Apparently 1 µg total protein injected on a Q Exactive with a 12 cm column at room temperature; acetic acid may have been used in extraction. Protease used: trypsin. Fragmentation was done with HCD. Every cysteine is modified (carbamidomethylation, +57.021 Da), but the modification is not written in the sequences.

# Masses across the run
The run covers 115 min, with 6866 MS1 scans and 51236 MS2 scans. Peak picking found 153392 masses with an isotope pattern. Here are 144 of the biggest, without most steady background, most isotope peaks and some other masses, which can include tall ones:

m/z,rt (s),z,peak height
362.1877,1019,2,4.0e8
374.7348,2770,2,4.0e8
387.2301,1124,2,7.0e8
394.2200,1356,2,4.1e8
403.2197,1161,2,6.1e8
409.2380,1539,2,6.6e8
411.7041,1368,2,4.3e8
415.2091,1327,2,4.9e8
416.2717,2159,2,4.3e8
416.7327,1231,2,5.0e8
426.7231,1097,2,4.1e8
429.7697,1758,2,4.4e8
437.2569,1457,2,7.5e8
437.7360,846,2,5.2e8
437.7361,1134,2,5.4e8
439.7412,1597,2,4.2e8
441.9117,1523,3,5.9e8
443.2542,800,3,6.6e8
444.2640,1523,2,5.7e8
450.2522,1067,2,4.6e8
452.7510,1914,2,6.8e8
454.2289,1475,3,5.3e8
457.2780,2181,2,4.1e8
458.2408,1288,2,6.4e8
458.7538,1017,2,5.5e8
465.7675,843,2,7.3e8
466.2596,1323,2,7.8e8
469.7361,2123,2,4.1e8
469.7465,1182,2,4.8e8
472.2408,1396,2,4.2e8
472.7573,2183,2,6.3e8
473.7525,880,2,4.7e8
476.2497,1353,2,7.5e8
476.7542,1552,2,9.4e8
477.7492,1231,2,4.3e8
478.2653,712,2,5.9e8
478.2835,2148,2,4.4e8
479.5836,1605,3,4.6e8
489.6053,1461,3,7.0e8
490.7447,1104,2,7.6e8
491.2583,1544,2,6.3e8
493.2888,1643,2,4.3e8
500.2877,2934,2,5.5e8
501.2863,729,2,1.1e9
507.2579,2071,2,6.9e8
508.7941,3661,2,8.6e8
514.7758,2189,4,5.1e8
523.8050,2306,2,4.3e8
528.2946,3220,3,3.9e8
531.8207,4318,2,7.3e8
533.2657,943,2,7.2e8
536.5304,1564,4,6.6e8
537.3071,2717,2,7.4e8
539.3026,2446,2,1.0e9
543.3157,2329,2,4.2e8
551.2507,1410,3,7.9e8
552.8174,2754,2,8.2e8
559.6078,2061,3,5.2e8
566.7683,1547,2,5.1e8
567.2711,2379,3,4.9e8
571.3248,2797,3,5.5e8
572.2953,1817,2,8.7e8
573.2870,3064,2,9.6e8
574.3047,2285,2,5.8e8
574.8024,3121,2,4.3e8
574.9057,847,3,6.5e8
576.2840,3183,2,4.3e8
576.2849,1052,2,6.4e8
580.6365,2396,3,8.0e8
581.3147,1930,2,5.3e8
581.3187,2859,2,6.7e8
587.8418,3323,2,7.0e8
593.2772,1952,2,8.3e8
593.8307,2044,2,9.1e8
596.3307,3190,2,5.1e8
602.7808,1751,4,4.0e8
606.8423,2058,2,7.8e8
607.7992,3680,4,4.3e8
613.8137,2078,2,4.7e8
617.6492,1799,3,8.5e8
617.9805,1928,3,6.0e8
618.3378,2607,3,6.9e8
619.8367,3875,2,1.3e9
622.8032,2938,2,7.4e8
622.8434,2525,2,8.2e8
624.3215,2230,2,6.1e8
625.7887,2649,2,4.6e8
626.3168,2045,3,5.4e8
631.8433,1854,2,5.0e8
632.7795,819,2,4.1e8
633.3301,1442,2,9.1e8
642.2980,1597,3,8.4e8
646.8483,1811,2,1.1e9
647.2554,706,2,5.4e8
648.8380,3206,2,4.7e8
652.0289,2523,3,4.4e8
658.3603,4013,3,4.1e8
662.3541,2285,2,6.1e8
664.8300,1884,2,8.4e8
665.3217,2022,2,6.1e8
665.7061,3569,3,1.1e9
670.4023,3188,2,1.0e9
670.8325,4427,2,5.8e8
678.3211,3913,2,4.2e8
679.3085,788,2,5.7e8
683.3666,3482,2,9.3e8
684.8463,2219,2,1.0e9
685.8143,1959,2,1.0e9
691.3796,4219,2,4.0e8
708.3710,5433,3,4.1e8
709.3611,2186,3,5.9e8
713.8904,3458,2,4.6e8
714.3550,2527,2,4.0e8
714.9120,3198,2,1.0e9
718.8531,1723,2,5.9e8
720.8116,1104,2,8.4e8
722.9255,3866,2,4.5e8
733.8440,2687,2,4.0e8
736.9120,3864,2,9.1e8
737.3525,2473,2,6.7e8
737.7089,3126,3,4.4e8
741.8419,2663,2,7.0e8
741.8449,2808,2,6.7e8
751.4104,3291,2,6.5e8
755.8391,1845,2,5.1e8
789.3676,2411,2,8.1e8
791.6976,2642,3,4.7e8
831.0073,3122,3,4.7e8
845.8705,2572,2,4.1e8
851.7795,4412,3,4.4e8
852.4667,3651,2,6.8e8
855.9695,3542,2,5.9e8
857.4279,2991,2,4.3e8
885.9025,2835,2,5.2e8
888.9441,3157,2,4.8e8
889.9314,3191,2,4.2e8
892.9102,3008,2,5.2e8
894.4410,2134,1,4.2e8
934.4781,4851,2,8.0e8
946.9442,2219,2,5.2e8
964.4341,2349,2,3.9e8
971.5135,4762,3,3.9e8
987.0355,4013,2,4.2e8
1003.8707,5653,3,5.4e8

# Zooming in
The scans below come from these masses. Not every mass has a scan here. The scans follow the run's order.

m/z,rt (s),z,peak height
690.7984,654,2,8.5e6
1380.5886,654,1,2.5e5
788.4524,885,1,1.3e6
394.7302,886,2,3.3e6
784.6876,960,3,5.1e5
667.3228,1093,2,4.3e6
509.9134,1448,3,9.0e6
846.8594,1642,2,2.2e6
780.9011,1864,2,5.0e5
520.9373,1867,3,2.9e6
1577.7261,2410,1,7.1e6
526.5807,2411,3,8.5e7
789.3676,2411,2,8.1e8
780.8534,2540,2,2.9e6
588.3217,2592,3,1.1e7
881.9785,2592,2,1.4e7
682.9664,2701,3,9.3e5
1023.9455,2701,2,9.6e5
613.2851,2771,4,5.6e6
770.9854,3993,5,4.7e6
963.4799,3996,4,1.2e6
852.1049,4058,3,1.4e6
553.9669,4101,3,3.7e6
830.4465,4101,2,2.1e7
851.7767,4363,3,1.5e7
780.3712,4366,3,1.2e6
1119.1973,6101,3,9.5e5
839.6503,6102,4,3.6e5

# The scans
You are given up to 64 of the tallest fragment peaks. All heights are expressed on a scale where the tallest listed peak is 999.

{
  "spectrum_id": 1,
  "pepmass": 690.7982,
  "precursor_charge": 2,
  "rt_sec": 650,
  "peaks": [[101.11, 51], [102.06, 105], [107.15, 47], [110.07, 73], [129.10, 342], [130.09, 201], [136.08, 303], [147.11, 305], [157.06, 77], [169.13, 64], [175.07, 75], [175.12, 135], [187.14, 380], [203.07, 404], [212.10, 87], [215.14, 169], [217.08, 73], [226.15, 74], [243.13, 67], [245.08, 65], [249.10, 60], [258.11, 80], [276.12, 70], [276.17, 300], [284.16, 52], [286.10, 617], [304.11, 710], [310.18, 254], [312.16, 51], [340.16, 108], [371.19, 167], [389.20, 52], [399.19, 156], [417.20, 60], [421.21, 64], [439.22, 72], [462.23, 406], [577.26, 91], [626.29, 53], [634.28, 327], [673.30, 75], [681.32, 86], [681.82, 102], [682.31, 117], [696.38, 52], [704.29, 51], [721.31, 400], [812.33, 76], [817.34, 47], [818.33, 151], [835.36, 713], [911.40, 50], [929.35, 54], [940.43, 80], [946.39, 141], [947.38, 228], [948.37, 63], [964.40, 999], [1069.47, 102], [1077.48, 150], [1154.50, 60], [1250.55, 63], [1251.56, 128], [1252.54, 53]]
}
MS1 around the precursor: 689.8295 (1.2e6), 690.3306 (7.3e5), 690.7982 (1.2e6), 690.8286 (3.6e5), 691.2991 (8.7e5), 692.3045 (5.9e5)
Peptide: SDTIENSGDGETR
Conf.: 0.99
Fragment annotation: 964.40 [y9]; 835.36 [y8]; 304.11 [b3]; 286.10 [b3-H2O]; 462.23 [y4]; 203.07 [b2]; 721.31 [y7]; 187.14 [int TI-CO]; 634.28 [y6]; 276.17 [y2]; 215.14 [int TI]; 399.19 [b4-H2O]; 818.33 [y8-NH3]; 1077.48 [y10]; 946.39 [y9-H2O]; 175.12 [y1]; 102.06 [imm E]; 577.26 [y5]; 175.07 [a2]; 217.08 [int DT]; 276.12 [a3]; 243.13 [int IE]; 417.20 [b4]; 389.20 [a4]; 704.29 [y7-NH3]; 817.34 [y8-H2O]
Likely co-fragmented peptide: KPNQVEEDEYK (2+, m/z 689.83): 147.11 [y1]; 226.15 [b2]; 310.18 [y2]; 812.33 [y6]; 911.40 [y7]; 940.43 [b8]; 1250.55 [y10]

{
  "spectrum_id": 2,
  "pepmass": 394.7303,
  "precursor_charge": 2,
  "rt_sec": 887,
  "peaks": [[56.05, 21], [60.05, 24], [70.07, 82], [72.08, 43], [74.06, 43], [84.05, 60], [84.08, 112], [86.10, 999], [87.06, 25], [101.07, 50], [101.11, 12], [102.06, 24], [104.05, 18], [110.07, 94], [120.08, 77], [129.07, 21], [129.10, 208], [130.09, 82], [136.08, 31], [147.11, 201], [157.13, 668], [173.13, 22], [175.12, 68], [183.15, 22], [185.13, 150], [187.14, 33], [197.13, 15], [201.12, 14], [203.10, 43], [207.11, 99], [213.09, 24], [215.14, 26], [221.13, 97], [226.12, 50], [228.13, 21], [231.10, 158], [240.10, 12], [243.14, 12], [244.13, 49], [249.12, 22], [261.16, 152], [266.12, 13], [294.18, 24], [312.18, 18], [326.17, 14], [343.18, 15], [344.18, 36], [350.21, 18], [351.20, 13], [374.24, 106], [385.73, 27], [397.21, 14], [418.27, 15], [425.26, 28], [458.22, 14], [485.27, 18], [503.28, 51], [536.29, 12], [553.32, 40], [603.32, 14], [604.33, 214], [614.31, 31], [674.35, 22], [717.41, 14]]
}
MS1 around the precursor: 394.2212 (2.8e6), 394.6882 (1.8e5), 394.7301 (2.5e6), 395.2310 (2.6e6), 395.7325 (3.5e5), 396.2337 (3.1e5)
Peptide: ALTELNK
Conf.: 0.99
Fragment annotation: 86.10 [imm L/I]; 157.13 [a2]; 604.33 [y5]; 129.10 [y1-H2O]; 147.11 [y1]; 231.10 [int TE]; 261.16 [y2]; 185.13 [b2]; 84.08 [imm K-NH3]; 374.24 [y3]; 130.09 [y1-NH3]; 84.05 [imm E-H2O]; 503.28 [y4]; 244.13 [y2-NH3]; 203.10 [int TE-CO]; 74.06 [imm T]; 344.18 [int LTE]; 187.14 [int LT-CO]; 385.73 [p-H2O^2]; 215.14 [int LT]; 87.06 [imm N]; 102.06 [imm E]; 213.09 [int TE-H2O]; 228.13 [int LN]; 350.21 [y6-H2O^2]; 485.27 [y4-H2O]; 197.13 [int LT-H2O]; 458.22 [int TELN]; 717.41 [y6]; 326.17 [int LTE-H2O]; 397.21 [b4-H2O]; 243.14 [y2-H2O]; 101.11 [imm K]

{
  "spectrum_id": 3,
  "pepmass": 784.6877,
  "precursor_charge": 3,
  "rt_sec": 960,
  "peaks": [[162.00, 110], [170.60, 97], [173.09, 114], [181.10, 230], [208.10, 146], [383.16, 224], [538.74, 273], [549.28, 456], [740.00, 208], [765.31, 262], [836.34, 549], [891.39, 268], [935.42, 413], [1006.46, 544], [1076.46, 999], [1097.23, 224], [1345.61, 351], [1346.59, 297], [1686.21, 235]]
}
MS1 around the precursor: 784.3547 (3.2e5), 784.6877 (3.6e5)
Peptide: HQQCGPGAVAPTAPAQGQCQCK via the M+1 peak
Conf.: 0.60
Fragment annotation: 1076.46 [y9]; 836.34 [b8]; 1006.46 [b10]; 935.42 [b9]; 1345.61 [y12]; 538.74 [y9^2]; 765.31 [b7]; 383.16 [b7^2]; 173.09 [int TA]

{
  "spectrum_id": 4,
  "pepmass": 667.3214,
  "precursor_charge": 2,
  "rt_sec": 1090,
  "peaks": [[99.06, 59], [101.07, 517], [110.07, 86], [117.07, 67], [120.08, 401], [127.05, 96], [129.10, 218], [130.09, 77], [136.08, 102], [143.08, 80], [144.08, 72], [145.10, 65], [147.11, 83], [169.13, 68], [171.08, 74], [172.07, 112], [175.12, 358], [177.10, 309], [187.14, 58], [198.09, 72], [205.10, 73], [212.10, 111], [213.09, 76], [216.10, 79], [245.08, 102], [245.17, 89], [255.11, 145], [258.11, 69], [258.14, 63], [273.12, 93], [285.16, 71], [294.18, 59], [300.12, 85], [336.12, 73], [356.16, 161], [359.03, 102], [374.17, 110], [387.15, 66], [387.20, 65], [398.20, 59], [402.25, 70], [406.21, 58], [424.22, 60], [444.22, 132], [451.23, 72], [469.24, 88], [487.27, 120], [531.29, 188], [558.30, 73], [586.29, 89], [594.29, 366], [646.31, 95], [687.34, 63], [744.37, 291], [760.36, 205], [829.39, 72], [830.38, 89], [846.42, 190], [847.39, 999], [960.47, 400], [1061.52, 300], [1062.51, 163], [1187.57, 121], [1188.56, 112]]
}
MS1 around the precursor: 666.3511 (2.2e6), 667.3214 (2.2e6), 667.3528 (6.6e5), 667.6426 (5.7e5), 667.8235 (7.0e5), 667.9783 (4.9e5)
Peptide: GSQTLSNDENLR
Conf.: 0.99
Fragment annotation: 847.39 [y7]; 101.07 [imm Q]; 960.47 [y8]; 175.12 [y1]; 1061.52 [y9]; 760.36 [y6]; 531.29 [y4]; 356.16 [b4-H2O]; 255.11 [b3-H2O]; 374.17 [b4]; 127.05 [b2-H2O]; 646.31 [y5]; 273.12 [b3]; 586.29 [y10-H2O^2]; 469.24 [b5-H2O]; 829.39 [y7-H2O]; 402.25 [y3]; 117.07 [a2]

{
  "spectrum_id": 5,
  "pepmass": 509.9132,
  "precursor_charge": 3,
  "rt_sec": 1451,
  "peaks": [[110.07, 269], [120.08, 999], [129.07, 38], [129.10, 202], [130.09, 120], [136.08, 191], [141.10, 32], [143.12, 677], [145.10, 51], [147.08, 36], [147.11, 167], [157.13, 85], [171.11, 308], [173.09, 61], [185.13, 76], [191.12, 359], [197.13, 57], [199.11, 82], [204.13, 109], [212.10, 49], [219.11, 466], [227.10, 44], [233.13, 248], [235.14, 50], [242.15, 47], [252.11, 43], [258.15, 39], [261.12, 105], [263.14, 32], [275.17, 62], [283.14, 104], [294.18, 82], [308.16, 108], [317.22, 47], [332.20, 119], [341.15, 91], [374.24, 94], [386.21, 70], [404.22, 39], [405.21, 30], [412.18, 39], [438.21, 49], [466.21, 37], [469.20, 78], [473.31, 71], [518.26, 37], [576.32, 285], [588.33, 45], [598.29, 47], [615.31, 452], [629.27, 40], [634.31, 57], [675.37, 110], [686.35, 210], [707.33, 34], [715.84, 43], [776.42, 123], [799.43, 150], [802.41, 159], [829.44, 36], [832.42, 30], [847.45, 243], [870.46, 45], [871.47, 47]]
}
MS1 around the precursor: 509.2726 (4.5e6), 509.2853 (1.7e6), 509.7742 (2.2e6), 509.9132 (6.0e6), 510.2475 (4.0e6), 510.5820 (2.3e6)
Peptide: PYVDNHPEPGQFK
Conf.: 0.99
Fragment annotation: 120.08 [imm F]; 576.32 [y5]; 110.07 [imm H]; 233.13 [a2]; 129.10 [y1-H2O]; 136.08 [imm Y]; 147.11 [y1]; 802.41 [y7]; 130.09 [y1-NH3]; 332.20 [a3]; 261.12 [b2]; 283.14 [int PGQ]; 294.18 [y2]; 634.31 [y11^2]; 715.84 [y12^2]; 412.18 [int EPGQ]; 518.26 [y9-H2O^2]; 466.21 [int VDNH]; 707.33 [y12-NH3^2]; 405.21 [y3-NH3]

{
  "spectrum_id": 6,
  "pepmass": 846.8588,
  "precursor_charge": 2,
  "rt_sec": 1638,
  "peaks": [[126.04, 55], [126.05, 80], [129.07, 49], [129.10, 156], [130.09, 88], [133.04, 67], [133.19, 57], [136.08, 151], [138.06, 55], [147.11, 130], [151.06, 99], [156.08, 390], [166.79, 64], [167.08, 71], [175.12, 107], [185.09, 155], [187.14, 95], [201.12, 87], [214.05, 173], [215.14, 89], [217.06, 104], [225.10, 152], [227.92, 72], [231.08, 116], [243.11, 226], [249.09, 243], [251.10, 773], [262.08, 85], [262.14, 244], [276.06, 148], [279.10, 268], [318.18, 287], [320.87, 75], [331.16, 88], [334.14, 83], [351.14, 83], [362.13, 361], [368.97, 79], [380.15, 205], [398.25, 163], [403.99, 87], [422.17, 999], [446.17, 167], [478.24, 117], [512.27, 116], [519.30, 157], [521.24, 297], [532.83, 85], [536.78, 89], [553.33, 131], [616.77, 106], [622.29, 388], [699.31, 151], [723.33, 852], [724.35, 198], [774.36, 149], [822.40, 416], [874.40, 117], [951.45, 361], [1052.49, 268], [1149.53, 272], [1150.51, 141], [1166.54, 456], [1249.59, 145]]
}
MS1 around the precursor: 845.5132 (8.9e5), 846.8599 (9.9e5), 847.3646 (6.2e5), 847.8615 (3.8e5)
Peptide: DYTM(ox)NTEVTTVCDK
Conf.: 0.99
Fragment annotation: 422.17 [y3]; 723.33 [y6]; 251.10 [a2]; 1166.54 [y10]; 822.40 [y7]; 622.29 [y5]; 362.13 [b3-H2O]; 951.45 [y8]; 521.24 [y4]; 1052.49 [y9]; 279.10 [b2]; 262.14 [y2]; 249.09 [int TM(ox)]; 380.15 [b3]; 129.10 [y1-H2O]; 136.08 [imm Y]; 276.06 [int CD]; 147.11 [y1]; 231.08 [int TM(ox)-H2O]; 130.09 [y1-NH3]; 201.12 [int VT]; 262.08 [int M(ox)N]; 133.04 [imm C(cam)]

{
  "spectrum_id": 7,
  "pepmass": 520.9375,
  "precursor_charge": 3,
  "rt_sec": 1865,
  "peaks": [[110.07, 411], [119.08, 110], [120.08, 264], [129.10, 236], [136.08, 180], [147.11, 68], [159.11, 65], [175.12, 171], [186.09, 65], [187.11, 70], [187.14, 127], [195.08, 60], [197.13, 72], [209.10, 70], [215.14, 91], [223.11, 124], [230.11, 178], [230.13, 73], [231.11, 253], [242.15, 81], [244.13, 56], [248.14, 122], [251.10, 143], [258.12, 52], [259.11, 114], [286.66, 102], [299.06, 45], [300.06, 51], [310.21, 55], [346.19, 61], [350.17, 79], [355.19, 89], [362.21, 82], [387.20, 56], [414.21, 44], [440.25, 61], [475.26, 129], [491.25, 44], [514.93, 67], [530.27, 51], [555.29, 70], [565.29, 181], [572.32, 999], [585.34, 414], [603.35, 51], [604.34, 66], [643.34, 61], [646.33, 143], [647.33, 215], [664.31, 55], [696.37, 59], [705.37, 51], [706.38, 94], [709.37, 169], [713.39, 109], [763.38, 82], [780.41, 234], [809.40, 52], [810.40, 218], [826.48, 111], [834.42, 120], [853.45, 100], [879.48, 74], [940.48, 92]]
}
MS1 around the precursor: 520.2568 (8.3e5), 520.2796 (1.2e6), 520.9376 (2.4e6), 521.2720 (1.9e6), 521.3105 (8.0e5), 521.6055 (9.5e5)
Peptide: QFGVSYVAHPGGSVR
Conf.: 0.99
Fragment annotation: 572.32 [y6]; 110.07 [imm H]; 120.08 [imm F]; 780.41 [y8]; 565.29 [y11^2]; 136.08 [imm Y]; 175.12 [y1]; 709.37 [y7]; 251.10 [int SY]; 475.26 [y5]; 223.11 [int SY-CO]; 248.14 [a2]; 834.42 [b8-H2O]; 259.11 [b2-NH3]; 286.66 [y6^2]; 355.19 [y7^2]; 763.38 [b7-H2O]; 350.17 [int VSY]; 879.48 [y9]; 187.11 [int VS]; 209.10 [int AH]; 555.29 [y6-NH3]; 514.93 [p-H2O^3]; 159.11 [int VS-CO]; 346.19 [y7-H2O^2]; 643.34 [y13^2]; 440.25 [y9^2]; 244.13 [int GVS]; 664.31 [b6-H2O]; 258.12 [b2-H2O]; 414.21 [b4-H2O]

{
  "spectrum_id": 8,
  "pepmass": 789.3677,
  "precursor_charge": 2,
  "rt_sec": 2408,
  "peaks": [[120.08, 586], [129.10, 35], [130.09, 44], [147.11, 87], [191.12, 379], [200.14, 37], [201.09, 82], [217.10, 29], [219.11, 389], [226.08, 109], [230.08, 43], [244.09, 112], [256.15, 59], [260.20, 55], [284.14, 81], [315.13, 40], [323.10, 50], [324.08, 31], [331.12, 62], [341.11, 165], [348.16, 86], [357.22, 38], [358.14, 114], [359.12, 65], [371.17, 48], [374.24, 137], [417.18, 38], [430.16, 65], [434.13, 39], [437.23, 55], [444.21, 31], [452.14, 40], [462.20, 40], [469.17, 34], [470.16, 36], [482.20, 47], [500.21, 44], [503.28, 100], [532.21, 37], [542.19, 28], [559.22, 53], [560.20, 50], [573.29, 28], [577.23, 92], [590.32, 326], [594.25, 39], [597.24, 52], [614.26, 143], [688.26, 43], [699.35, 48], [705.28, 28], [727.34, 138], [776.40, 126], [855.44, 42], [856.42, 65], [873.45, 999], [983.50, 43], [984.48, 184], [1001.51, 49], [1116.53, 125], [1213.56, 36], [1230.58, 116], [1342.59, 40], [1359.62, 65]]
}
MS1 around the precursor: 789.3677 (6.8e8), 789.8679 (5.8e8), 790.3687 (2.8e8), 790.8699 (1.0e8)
Peptide: FAENDQPWSENIK
Conf.: 0.99
Fragment annotation: 873.45 [y7]; 120.08 [imm F]; 219.11 [b2]; 191.12 [a2]; 590.32 [y5]; 984.48 [y8-NH3]; 341.11 [int END-H2O]; 614.26 [int PWSEN]; 727.34 [int PWSENI]; 374.24 [y3]; 776.40 [y6]; 1116.53 [y9]; 1230.58 [y10]; 358.14 [int NDQ]; 244.09 [int EN]; 226.08 [int EN-H2O]; 503.28 [y4]; 577.23 [b5]; 147.11 [y1]; 348.16 [b3]; 201.09 [int AE]; 284.14 [int PW]; 1359.62 [y11]; 430.16 [int AEND]; 359.12 [int END]; 856.42 [y7-NH3]; 331.12 [int SEN]; 256.15 [int PW-CO]; 437.23 [y7^2]; 260.20 [y2]; 559.22 [b5-H2O]; 560.20 [b5-NH3]; 1001.51 [y8]; 371.17 [int PWS]; 130.09 [y1-NH3]; 500.21 [int PWSE]; 688.26 [b6-NH3]; 983.50 [y8-H2O]; 230.08 [int ND]; 855.44 [y7-H2O]; 1342.59 [y11-NH3]; 315.13 [int AEN]; 462.20 [b4]; 357.22 [y3-NH3]; 1213.56 [y10-NH3]; 129.10 [y1-H2O]; 444.21 [int SENI]; 705.28 [b6]; 573.29 [y5-NH3]

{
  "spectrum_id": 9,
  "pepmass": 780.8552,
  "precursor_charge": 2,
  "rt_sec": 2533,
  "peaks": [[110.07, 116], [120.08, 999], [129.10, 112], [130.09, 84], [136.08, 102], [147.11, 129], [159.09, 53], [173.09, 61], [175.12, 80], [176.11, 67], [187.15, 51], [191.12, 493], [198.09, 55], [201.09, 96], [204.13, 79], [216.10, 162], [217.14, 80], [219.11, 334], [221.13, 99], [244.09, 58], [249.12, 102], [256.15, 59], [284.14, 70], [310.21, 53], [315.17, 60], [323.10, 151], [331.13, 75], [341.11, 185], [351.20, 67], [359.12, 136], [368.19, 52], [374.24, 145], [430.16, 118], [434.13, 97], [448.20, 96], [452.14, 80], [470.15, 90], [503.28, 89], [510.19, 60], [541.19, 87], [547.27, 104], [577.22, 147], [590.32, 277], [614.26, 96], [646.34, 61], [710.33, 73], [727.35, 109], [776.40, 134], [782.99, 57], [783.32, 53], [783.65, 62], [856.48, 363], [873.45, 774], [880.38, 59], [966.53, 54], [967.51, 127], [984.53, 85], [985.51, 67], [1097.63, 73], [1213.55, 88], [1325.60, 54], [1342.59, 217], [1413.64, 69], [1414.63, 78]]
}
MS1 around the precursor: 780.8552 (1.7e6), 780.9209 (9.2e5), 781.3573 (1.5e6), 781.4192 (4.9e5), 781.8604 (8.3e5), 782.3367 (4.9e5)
Against scan 8, the neutral mass is about 17.03 Da lighter. Recurring here: scan 8's b2, b5, y1, y3, y4, y5, y6 and y7. Shifted by that mass: that scan's y10 to 1213.55, y11 to 1342.59.
Peptide: FAENDQ(-nh3)PWSENIK
Conf.: 0.65
Lower-ranked matches: FAEN(-nh3)DQPWSENIK - 0.10
Localization is not certain.
Fragment annotation (best match): 120.08 [imm F]; 873.45 [y7]; 191.12 [a2]; 219.11 [b2]; 590.32 [y5]; 1342.59 [y11]; 341.11 [int NDQ(-nh3)]; 216.10 [int EN-CO]; 577.22 [b5]; 374.24 [y3]; 359.12 [int END]; 776.40 [y6]; 147.11 [y1]; 430.16 [int AEND]; 129.10 [y1-H2O]; 727.35 [int PWSENI]; 201.09 [int AE]; 614.26 [int PWSEN]; 470.15 [int ENDQ(-nh3)]; 503.28 [y4]; 1213.55 [y10]; 130.09 [y1-NH3]; 331.13 [int SEN]; 284.14 [int PW]; 1413.64 [y12]; 173.09 [int AE-CO]; 256.15 [int PW-CO]; 244.09 [int EN]; 159.09 [imm W]

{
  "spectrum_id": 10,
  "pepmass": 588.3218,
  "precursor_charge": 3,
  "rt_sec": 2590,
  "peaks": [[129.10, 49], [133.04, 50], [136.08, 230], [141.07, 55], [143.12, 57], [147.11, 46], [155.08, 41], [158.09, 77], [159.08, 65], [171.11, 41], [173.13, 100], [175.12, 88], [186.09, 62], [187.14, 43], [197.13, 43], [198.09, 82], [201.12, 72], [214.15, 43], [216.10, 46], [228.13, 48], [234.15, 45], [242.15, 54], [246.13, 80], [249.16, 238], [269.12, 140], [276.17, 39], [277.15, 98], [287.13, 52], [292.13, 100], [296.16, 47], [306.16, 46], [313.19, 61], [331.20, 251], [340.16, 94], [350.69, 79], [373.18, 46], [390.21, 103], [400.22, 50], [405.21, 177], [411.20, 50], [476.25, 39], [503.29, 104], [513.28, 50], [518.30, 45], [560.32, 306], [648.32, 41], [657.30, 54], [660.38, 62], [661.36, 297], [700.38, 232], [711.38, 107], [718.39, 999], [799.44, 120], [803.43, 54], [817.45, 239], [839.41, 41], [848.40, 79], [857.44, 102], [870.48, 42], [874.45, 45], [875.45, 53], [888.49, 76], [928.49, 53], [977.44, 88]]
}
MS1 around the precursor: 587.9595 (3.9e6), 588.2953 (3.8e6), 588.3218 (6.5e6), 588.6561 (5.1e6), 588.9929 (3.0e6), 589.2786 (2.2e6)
Peptide: LYQLAAGGTAVGTGLNTR
Conf.: 0.99
Fragment annotation: 718.39 [y7]; 560.32 [y5]; 817.45 [y8]; 249.16 [a2]; 136.08 [imm Y]; 405.21 [b3]; 799.44 [y8-H2O]; 503.29 [y4]; 390.21 [y3]; 292.13 [int YQ]; 277.15 [b2]; 175.12 [y1]; 198.09 [int NT-H2O]; 350.69 [y7-H2O^2]; 158.09 [y1-NH3]; 888.49 [y9]; 159.08 [int GT]; 186.09 [int AGG]; 660.38 [b6]; 313.19 [int QLA]; 143.12 [int AV-CO]; 141.07 [int GT-H2O]; 242.15 [int QL]; 928.49 [b10-H2O]; 287.13 [int AGGT]; 400.22 [y8-H2O^2]; 228.13 [int LN]; 373.18 [y3-NH3]; 216.10 [int NT]; 518.30 [b4]; 214.15 [int QL-CO]; 870.48 [y9-H2O]; 171.11 [int AV]; 276.17 [y2]; 476.25 [int YQLA]

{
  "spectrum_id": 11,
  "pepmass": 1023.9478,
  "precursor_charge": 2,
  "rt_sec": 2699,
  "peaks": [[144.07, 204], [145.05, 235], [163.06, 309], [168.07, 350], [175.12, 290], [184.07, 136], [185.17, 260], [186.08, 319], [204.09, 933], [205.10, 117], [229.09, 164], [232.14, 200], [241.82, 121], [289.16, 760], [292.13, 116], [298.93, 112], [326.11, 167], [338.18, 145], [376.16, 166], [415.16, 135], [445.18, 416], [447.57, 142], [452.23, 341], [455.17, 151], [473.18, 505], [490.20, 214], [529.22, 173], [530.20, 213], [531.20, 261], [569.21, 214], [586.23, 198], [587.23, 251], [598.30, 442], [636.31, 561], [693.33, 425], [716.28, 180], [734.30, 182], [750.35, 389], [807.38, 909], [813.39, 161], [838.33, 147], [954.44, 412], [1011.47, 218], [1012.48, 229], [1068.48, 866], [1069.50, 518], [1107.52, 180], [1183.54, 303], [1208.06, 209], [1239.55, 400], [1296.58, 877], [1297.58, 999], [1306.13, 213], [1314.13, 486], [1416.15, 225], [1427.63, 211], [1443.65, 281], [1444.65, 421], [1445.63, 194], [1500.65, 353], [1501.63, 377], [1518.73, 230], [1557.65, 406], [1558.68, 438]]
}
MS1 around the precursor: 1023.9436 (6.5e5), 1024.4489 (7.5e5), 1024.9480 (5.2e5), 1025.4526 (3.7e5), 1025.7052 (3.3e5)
Peptide: GGFGGNGGFGGNGGFGGGPSYGGR
Conf.: 0.99
Fragment annotation: 1297.58 [y15 iso1]; 807.38 [y9]; 1296.58 [y15]; 1068.48 [y12]; 289.16 [y3]; 636.31 [y6]; 473.18 [b6-NH3]; 693.33 [y7]; 1444.65 [y16 iso1]; 954.44 [y10]; 1557.65 [y18]; 1239.55 [y14]; 750.35 [y8]; 1500.65 [y17]; 452.23 [y4]; 175.12 [y1]; 1443.65 [y16]; 587.23 [b8-NH3]; 1011.47 [y11]; 490.20 [b6]; 530.20 [b7-NH3]; 232.14 [y2]; 586.23 [b8-H2O]; 734.30 [b9-NH3]; 529.22 [b7-H2O]; 376.16 [b5]; 229.09 [int GGN]; 205.10 [int GF]

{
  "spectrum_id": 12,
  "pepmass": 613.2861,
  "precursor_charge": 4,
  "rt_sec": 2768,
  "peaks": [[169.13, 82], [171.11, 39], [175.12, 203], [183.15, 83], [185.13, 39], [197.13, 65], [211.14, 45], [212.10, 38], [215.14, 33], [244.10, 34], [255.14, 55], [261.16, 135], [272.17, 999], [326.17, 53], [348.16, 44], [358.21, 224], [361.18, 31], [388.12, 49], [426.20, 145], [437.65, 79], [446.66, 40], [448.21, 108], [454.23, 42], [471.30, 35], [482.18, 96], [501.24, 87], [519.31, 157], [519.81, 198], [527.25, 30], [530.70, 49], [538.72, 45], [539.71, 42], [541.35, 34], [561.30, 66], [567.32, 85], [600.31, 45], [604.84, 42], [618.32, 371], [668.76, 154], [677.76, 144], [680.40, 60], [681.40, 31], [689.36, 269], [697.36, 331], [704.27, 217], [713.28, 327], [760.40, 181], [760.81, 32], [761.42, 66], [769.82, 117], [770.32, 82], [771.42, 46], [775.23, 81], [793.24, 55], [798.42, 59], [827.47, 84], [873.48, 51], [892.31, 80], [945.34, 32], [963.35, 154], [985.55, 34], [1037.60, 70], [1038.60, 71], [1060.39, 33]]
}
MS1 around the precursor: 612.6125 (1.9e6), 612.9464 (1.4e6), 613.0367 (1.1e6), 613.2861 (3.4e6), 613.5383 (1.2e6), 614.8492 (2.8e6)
Peptide: ECNEGDHVHFEALITPVNDPR via the M+1 peak
Conf.: 0.99
Fragment annotation: 272.17 [y2]; 697.36 [y6]; 713.28 [b12^2]; 704.27 [b12-H2O^2]; 175.12 [y1]; 668.76 [b11-H2O^2]; 426.20 [int PVND]; 677.76 [b11^2]; 769.82 [b13^2]; 501.24 [y4]; 169.13 [int PV-CO]; 197.13 [int PV]; 798.42 [y7]; 255.14 [y2-NH3]; 530.70 [b9-H2O^2]; 600.31 [y5]; 348.16 [int FEA]; 185.13 [int AL]; 244.10 [int NE]; 215.14 [int IT]; 1060.39 [b9-H2O]; 760.81 [b13-H2O^2]

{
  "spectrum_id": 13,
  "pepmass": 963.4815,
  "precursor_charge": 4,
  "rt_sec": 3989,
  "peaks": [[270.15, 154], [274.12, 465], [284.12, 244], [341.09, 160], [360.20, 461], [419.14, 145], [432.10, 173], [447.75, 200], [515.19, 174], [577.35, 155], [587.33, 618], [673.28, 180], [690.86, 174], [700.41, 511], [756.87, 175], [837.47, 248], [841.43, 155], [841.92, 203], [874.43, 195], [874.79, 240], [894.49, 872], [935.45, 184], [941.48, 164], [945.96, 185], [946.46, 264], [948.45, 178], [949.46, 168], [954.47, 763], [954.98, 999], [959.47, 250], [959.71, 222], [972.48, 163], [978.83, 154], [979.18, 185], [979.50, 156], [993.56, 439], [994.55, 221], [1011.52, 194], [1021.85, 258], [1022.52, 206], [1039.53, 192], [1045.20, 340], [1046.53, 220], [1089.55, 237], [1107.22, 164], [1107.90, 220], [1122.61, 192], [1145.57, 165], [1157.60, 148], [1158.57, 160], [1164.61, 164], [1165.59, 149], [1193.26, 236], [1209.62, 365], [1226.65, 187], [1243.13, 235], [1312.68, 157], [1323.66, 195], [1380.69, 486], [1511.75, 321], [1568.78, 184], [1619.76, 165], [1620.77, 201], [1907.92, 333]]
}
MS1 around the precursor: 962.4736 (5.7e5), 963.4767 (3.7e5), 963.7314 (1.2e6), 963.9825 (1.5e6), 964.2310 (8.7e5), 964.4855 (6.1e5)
Peptide: LCSGNWAQIEAHGLHVGLPEGLMGNSEVGHLNIGAGR
Conf.: 0.99
Fragment annotation: 954.98 [y19^2 iso1]; 894.49 [y9]; 954.47 [y19^2]; 587.33 [y6]; 700.41 [y7]; 1380.69 [y14]; 274.12 [b2]; 360.20 [y4]; 993.56 [y10]; 1209.62 [y12]; 1045.20 [y31^3]; 1907.92 [y19]; 1511.75 [y15]; 946.46 [y19-NH3^2 iso1]; 837.47 [y8]; 284.12 [int PEG]; 1193.26 [y35^3]; 841.92 [y17^2 iso1]; 447.75 [y9^2]; 874.43 [y26^3]; 1323.66 [y13]; 1122.61 [y11]; 1039.53 [y21^2]; 945.96 [y19-NH3^2]; 690.86 [y14^2]; 515.19 [b5-NH3]; 1107.22 [y32^3]; 972.48 [b18^2]; 841.43 [y17^2]; 978.83 [y29^3]; 1157.60 [y23^2]; 419.14 [int CSGN]

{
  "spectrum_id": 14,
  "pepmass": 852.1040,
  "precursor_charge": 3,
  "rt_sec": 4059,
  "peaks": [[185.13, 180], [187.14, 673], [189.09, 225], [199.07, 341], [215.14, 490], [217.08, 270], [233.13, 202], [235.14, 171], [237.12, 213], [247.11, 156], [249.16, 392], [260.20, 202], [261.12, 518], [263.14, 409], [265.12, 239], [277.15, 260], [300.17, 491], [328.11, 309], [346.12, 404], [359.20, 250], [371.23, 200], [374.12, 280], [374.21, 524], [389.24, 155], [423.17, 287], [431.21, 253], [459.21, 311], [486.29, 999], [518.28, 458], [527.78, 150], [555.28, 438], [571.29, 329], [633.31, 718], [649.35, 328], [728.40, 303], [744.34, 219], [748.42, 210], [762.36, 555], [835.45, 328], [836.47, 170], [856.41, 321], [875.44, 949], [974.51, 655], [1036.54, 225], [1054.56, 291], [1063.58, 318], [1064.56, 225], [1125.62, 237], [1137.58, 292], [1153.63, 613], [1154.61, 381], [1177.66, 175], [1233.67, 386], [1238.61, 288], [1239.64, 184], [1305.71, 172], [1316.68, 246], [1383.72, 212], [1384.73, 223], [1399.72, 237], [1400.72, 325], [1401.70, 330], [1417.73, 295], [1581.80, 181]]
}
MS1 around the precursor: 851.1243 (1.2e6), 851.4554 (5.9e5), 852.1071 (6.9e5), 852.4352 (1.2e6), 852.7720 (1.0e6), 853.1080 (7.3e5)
Peptide: DTELIRPQTVYTYVLEN(deam)EELK
Conf.: 0.99
Fragment annotation: 875.44 [y7]; 633.31 [y5]; 974.51 [y8]; 1153.63 [b10]; 762.36 [y6]; 518.28 [y4]; 263.14 [int VY]; 346.12 [b3]; 199.07 [b2-H2O]; 1401.70 [y11]; 1400.72 [b12-NH3]; 856.41 [y14-H2O^2]; 459.21 [b4]; 328.11 [b3-H2O]; 728.40 [b6]; 1417.73 [b12]; 1137.58 [y9]; 1054.56 [b9]; 1238.61 [y10]; 374.12 [int EN(deam)E]; 217.08 [b2]; 431.21 [a4]; 1316.68 [b11]; 265.12 [int YT]; 1125.62 [a10]; 1399.72 [b12-H2O]; 1036.54 [b9-H2O]; 189.09 [a2]; 744.34 [y6-H2O]; 237.12 [int YT-CO]; 260.20 [y2]; 371.23 [y3-H2O]; 235.14 [int VY-CO]; 247.11 [int YT-H2O]; 389.24 [y3]; 527.78 [b9^2]

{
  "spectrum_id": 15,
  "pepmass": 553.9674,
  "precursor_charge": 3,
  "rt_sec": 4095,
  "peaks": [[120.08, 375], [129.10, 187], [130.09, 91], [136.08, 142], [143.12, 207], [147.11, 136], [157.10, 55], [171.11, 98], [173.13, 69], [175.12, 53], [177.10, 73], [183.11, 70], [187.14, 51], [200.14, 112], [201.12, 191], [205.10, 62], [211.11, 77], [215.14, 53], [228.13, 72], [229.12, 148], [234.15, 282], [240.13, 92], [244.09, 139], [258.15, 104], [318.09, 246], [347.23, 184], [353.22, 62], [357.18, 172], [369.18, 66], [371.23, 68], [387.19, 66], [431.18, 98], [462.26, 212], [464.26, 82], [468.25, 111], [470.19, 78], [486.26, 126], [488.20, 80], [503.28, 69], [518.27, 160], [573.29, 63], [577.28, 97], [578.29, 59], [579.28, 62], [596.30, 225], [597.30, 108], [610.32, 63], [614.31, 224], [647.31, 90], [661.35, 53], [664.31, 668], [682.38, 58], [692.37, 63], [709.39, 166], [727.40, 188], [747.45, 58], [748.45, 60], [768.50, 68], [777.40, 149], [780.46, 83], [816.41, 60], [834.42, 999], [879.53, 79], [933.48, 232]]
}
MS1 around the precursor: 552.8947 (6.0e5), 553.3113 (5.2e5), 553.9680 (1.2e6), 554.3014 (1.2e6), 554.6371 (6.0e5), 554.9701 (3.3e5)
Peptide: VGTLDQLVGLSDDLSK
Conf.: 0.99
Fragment annotation: 834.42 [y8]; 664.31 [y6]; 234.15 [y2]; 318.09 [int SDD]; 933.48 [y9]; 596.30 [b6-H2O]; 614.31 [b6]; 462.26 [y4]; 143.12 [int GL-CO]; 201.12 [int LS]; 727.40 [b7]; 129.10 [a2]; 347.23 [y3]; 357.18 [int LDQ]; 709.39 [b7-H2O]; 777.40 [y7]; 229.12 [int LD]; 244.09 [int DQ]; 147.11 [y1]; 486.26 [b5]; 468.25 [b5-H2O]; 258.15 [b3]; 171.11 [int GL]; 431.18 [int LSDD]; 240.13 [b3-H2O]; 130.09 [y1-NH3]; 183.11 [int LS-H2O]; 173.13 [int LS-CO]; 371.23 [b4]; 387.19 [int GTLD]; 353.22 [b4-H2O]; 816.41 [y8-H2O]; 157.10 [b2]; 215.14 [int TL]; 187.14 [int TL-CO]

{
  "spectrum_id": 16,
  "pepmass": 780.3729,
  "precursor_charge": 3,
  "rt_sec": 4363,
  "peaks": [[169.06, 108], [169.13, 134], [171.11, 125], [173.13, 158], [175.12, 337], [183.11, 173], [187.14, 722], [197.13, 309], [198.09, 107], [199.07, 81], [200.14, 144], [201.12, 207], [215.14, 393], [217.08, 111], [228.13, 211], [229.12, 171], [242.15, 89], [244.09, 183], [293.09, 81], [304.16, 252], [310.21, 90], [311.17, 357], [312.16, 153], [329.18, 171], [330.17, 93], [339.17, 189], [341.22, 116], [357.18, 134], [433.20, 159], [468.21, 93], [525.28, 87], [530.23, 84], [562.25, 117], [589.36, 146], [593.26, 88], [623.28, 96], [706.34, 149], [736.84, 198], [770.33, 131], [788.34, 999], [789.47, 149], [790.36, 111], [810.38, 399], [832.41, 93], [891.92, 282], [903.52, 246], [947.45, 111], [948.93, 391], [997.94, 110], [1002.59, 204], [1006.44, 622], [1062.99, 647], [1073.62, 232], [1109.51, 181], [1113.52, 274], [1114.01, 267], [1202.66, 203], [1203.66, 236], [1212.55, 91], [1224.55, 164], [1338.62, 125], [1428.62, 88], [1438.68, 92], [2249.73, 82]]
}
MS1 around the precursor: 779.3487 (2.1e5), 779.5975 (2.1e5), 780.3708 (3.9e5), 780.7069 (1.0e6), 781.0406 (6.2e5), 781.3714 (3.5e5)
Peptide: LTLDNYFNLWRDPEEEER
Conf.: 0.99
Fragment annotation: 788.34 [y6]; 187.14 [a2]; 1062.99 [y16^2]; 1006.44 [y15^2]; 810.38 [y12^2]; 215.14 [b2]; 948.93 [y14^2]; 175.12 [y1]; 197.13 [b2-H2O]; 891.92 [y13^2]; 1113.52 [y17^2]; 304.16 [y2]; 228.13 [int NL]; 201.12 [int LD-CO]; 736.84 [y11^2]; 229.12 [int LD]; 433.20 [y3]; 312.16 [int TLD-H2O]; 200.14 [int NL-CO]; 770.33 [y6-H2O]; 562.25 [y4]; 997.94 [y15-NH3^2]; 623.28 [y9^2]; 330.17 [int TLD]; 310.21 [b3-H2O]; 530.23 [y8^2]
Likely co-fragmented peptide: EGGIEAVNSILDTIK (2+, m/z 779.92): 244.09 [b3]; 357.18 [b4]; 589.36 [y5]; 789.47 [y7]; 903.52 [y8]; 1002.59 [y9]; 1073.62 [y10]; 1202.66 [y11]

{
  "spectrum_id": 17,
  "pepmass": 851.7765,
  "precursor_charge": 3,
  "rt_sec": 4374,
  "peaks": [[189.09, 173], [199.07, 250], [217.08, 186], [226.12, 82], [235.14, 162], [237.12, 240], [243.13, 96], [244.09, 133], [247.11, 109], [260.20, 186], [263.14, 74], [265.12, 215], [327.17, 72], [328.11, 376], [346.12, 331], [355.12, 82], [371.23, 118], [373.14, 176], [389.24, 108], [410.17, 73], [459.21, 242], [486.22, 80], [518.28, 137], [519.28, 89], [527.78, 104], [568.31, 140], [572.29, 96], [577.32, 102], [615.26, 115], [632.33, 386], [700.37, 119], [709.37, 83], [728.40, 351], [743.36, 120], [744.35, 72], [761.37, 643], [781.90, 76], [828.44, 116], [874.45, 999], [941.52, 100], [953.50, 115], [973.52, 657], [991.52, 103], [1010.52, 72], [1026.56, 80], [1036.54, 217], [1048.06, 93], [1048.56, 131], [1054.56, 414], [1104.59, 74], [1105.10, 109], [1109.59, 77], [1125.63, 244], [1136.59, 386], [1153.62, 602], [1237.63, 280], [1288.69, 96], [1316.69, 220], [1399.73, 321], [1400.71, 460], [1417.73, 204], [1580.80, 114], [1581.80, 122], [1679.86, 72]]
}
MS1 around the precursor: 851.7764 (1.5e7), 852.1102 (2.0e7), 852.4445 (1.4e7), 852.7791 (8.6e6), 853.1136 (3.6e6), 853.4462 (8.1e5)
Compared with scan 14, this peptide measures about 0.98 Da lighter. The peaks in common include scan 14's b9, b9^2, b10, b11, b12, y2, y3 and y4. Moved by the same mass: scan 14's y5 to 632.33, y6 to 761.37, y7 to 874.45, y8 to 973.52, y9 to 1136.59.
Peptide: DTELIRPQTVYTYVLENEELK
Conf.: 0.99
Fragment annotation: 874.45 [y7]; 973.52 [y8]; 761.37 [y6]; 1153.62 [b10]; 1054.56 [b9]; 632.33 [y5]; 1136.59 [y9]; 328.11 [b3-H2O]; 728.40 [b6]; 346.12 [b3]; 1399.73 [b12-H2O]; 1237.63 [y10]; 199.07 [b2-H2O]; 1125.63 [a10]; 459.21 [b4]; 237.12 [int YT-CO]; 1316.69 [b11]; 1036.54 [b9-H2O]; 265.12 [int YT]; 1417.73 [b12]; 217.08 [b2]; 260.20 [y2]; 373.14 [int ENE]; 189.09 [a2]; 235.14 [int VY-CO]; 568.31 [b10-H2O^2]; 518.28 [y4]; 244.09 [int EN]; 1048.56 [y17^2 iso1]; 1581.80 [b13 iso1]; 743.36 [y6-H2O]; 700.37 [b12-H2O^2]; 371.23 [y3-H2O]; 953.50 [b8]; 1580.80 [b13]; 1105.10 [y18^2 iso1]; 247.11 [int YT-H2O]; 389.24 [y3]; 527.78 [b9^2]; 991.52 [y16^2]; 577.32 [b10^2]; 572.29 [b5]; 243.13 [int EL]; 1288.69 [a11]; 1048.06 [y17^2]; 709.37 [b12^2]; 226.12 [int PQ]; 355.12 [int ENE-H2O]; 1026.56 [a9]; 486.22 [int LENE]; 781.90 [b13-H2O^2]; 263.14 [int VY]; 1104.59 [y18^2]; 1679.86 [b14]; 327.17 [int PQT]

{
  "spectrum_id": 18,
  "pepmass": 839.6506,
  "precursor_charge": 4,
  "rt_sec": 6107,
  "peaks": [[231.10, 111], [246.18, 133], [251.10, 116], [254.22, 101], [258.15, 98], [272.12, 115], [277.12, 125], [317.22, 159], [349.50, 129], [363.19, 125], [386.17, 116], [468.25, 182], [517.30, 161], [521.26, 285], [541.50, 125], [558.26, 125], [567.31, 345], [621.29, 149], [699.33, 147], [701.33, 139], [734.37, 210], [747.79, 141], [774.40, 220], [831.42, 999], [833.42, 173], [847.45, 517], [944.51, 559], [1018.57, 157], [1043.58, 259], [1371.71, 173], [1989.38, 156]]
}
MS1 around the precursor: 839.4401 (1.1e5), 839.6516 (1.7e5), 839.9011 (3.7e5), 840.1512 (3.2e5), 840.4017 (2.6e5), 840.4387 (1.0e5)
Peptide: YSAEAVANATEVTEDGIEDAFEVIGEQAEAVK
Conf.: 0.90
Fragment annotation: 831.42 [y8]; 944.51 [y9]; 1043.58 [y10]; 774.40 [y7]; 517.30 [y5]; 317.22 [y3]; 621.29 [b6]; 246.18 [y2]; 277.12 [int FE]; 251.10 [b2]; 386.17 [int GEQA]; 272.12 [int AEA]; 231.10 [int TE]

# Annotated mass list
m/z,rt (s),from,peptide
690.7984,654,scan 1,SDTIENSGDGETR
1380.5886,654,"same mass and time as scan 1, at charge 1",SDTIENSGDGETR
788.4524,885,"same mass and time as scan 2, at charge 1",ALTELNK
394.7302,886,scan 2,ALTELNK
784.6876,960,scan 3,HQQCGPGAVAPTAPAQGQCQCK via the M+1 peak (uncertain)
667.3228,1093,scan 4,GSQTLSNDENLR
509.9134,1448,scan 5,PYVDNHPEPGQFK
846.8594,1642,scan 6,DYTM(ox)NTEVTTVCDK
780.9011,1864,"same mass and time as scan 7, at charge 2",QFGVSYVAHPGGSVR
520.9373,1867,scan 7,QFGVSYVAHPGGSVR
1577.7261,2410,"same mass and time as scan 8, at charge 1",FAENDQPWSENIK
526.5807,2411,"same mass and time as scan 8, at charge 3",FAENDQPWSENIK
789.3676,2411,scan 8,FAENDQPWSENIK
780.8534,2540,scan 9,FAENDQ(-nh3)PWSENIK (uncertain)
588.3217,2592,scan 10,LYQLAAGGTAVGTGLNTR
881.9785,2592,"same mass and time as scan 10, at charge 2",LYQLAAGGTAVGTGLNTR
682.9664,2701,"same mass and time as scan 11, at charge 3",GGFGGNGGFGGNGGFGGGPSYGGR
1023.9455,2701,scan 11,GGFGGNGGFGGNGGFGGGPSYGGR
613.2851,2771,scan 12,ECNEGDHVHFEALITPVNDPR via the M+1 peak
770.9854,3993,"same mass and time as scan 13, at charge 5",LCSGNWAQIEAHGLHVGLPEGLMGNSEVGHLNIGAGR
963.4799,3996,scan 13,LCSGNWAQIEAHGLHVGLPEGLMGNSEVGHLNIGAGR
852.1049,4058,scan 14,DTELIRPQTVYTYVLEN(deam)EELK
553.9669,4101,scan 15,VGTLDQLVGLSDDLSK
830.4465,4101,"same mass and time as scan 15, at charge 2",VGTLDQLVGLSDDLSK
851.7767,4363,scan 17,DTELIRPQTVYTYVLENEELK
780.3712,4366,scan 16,LTLDNYFNLWRDPEEEER
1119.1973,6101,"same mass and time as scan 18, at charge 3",YSAEAVANATEVTEDGIEDAFEVIGEQAEAVK
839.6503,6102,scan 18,YSAEAVANATEVTEDGIEDAFEVIGEQAEAVK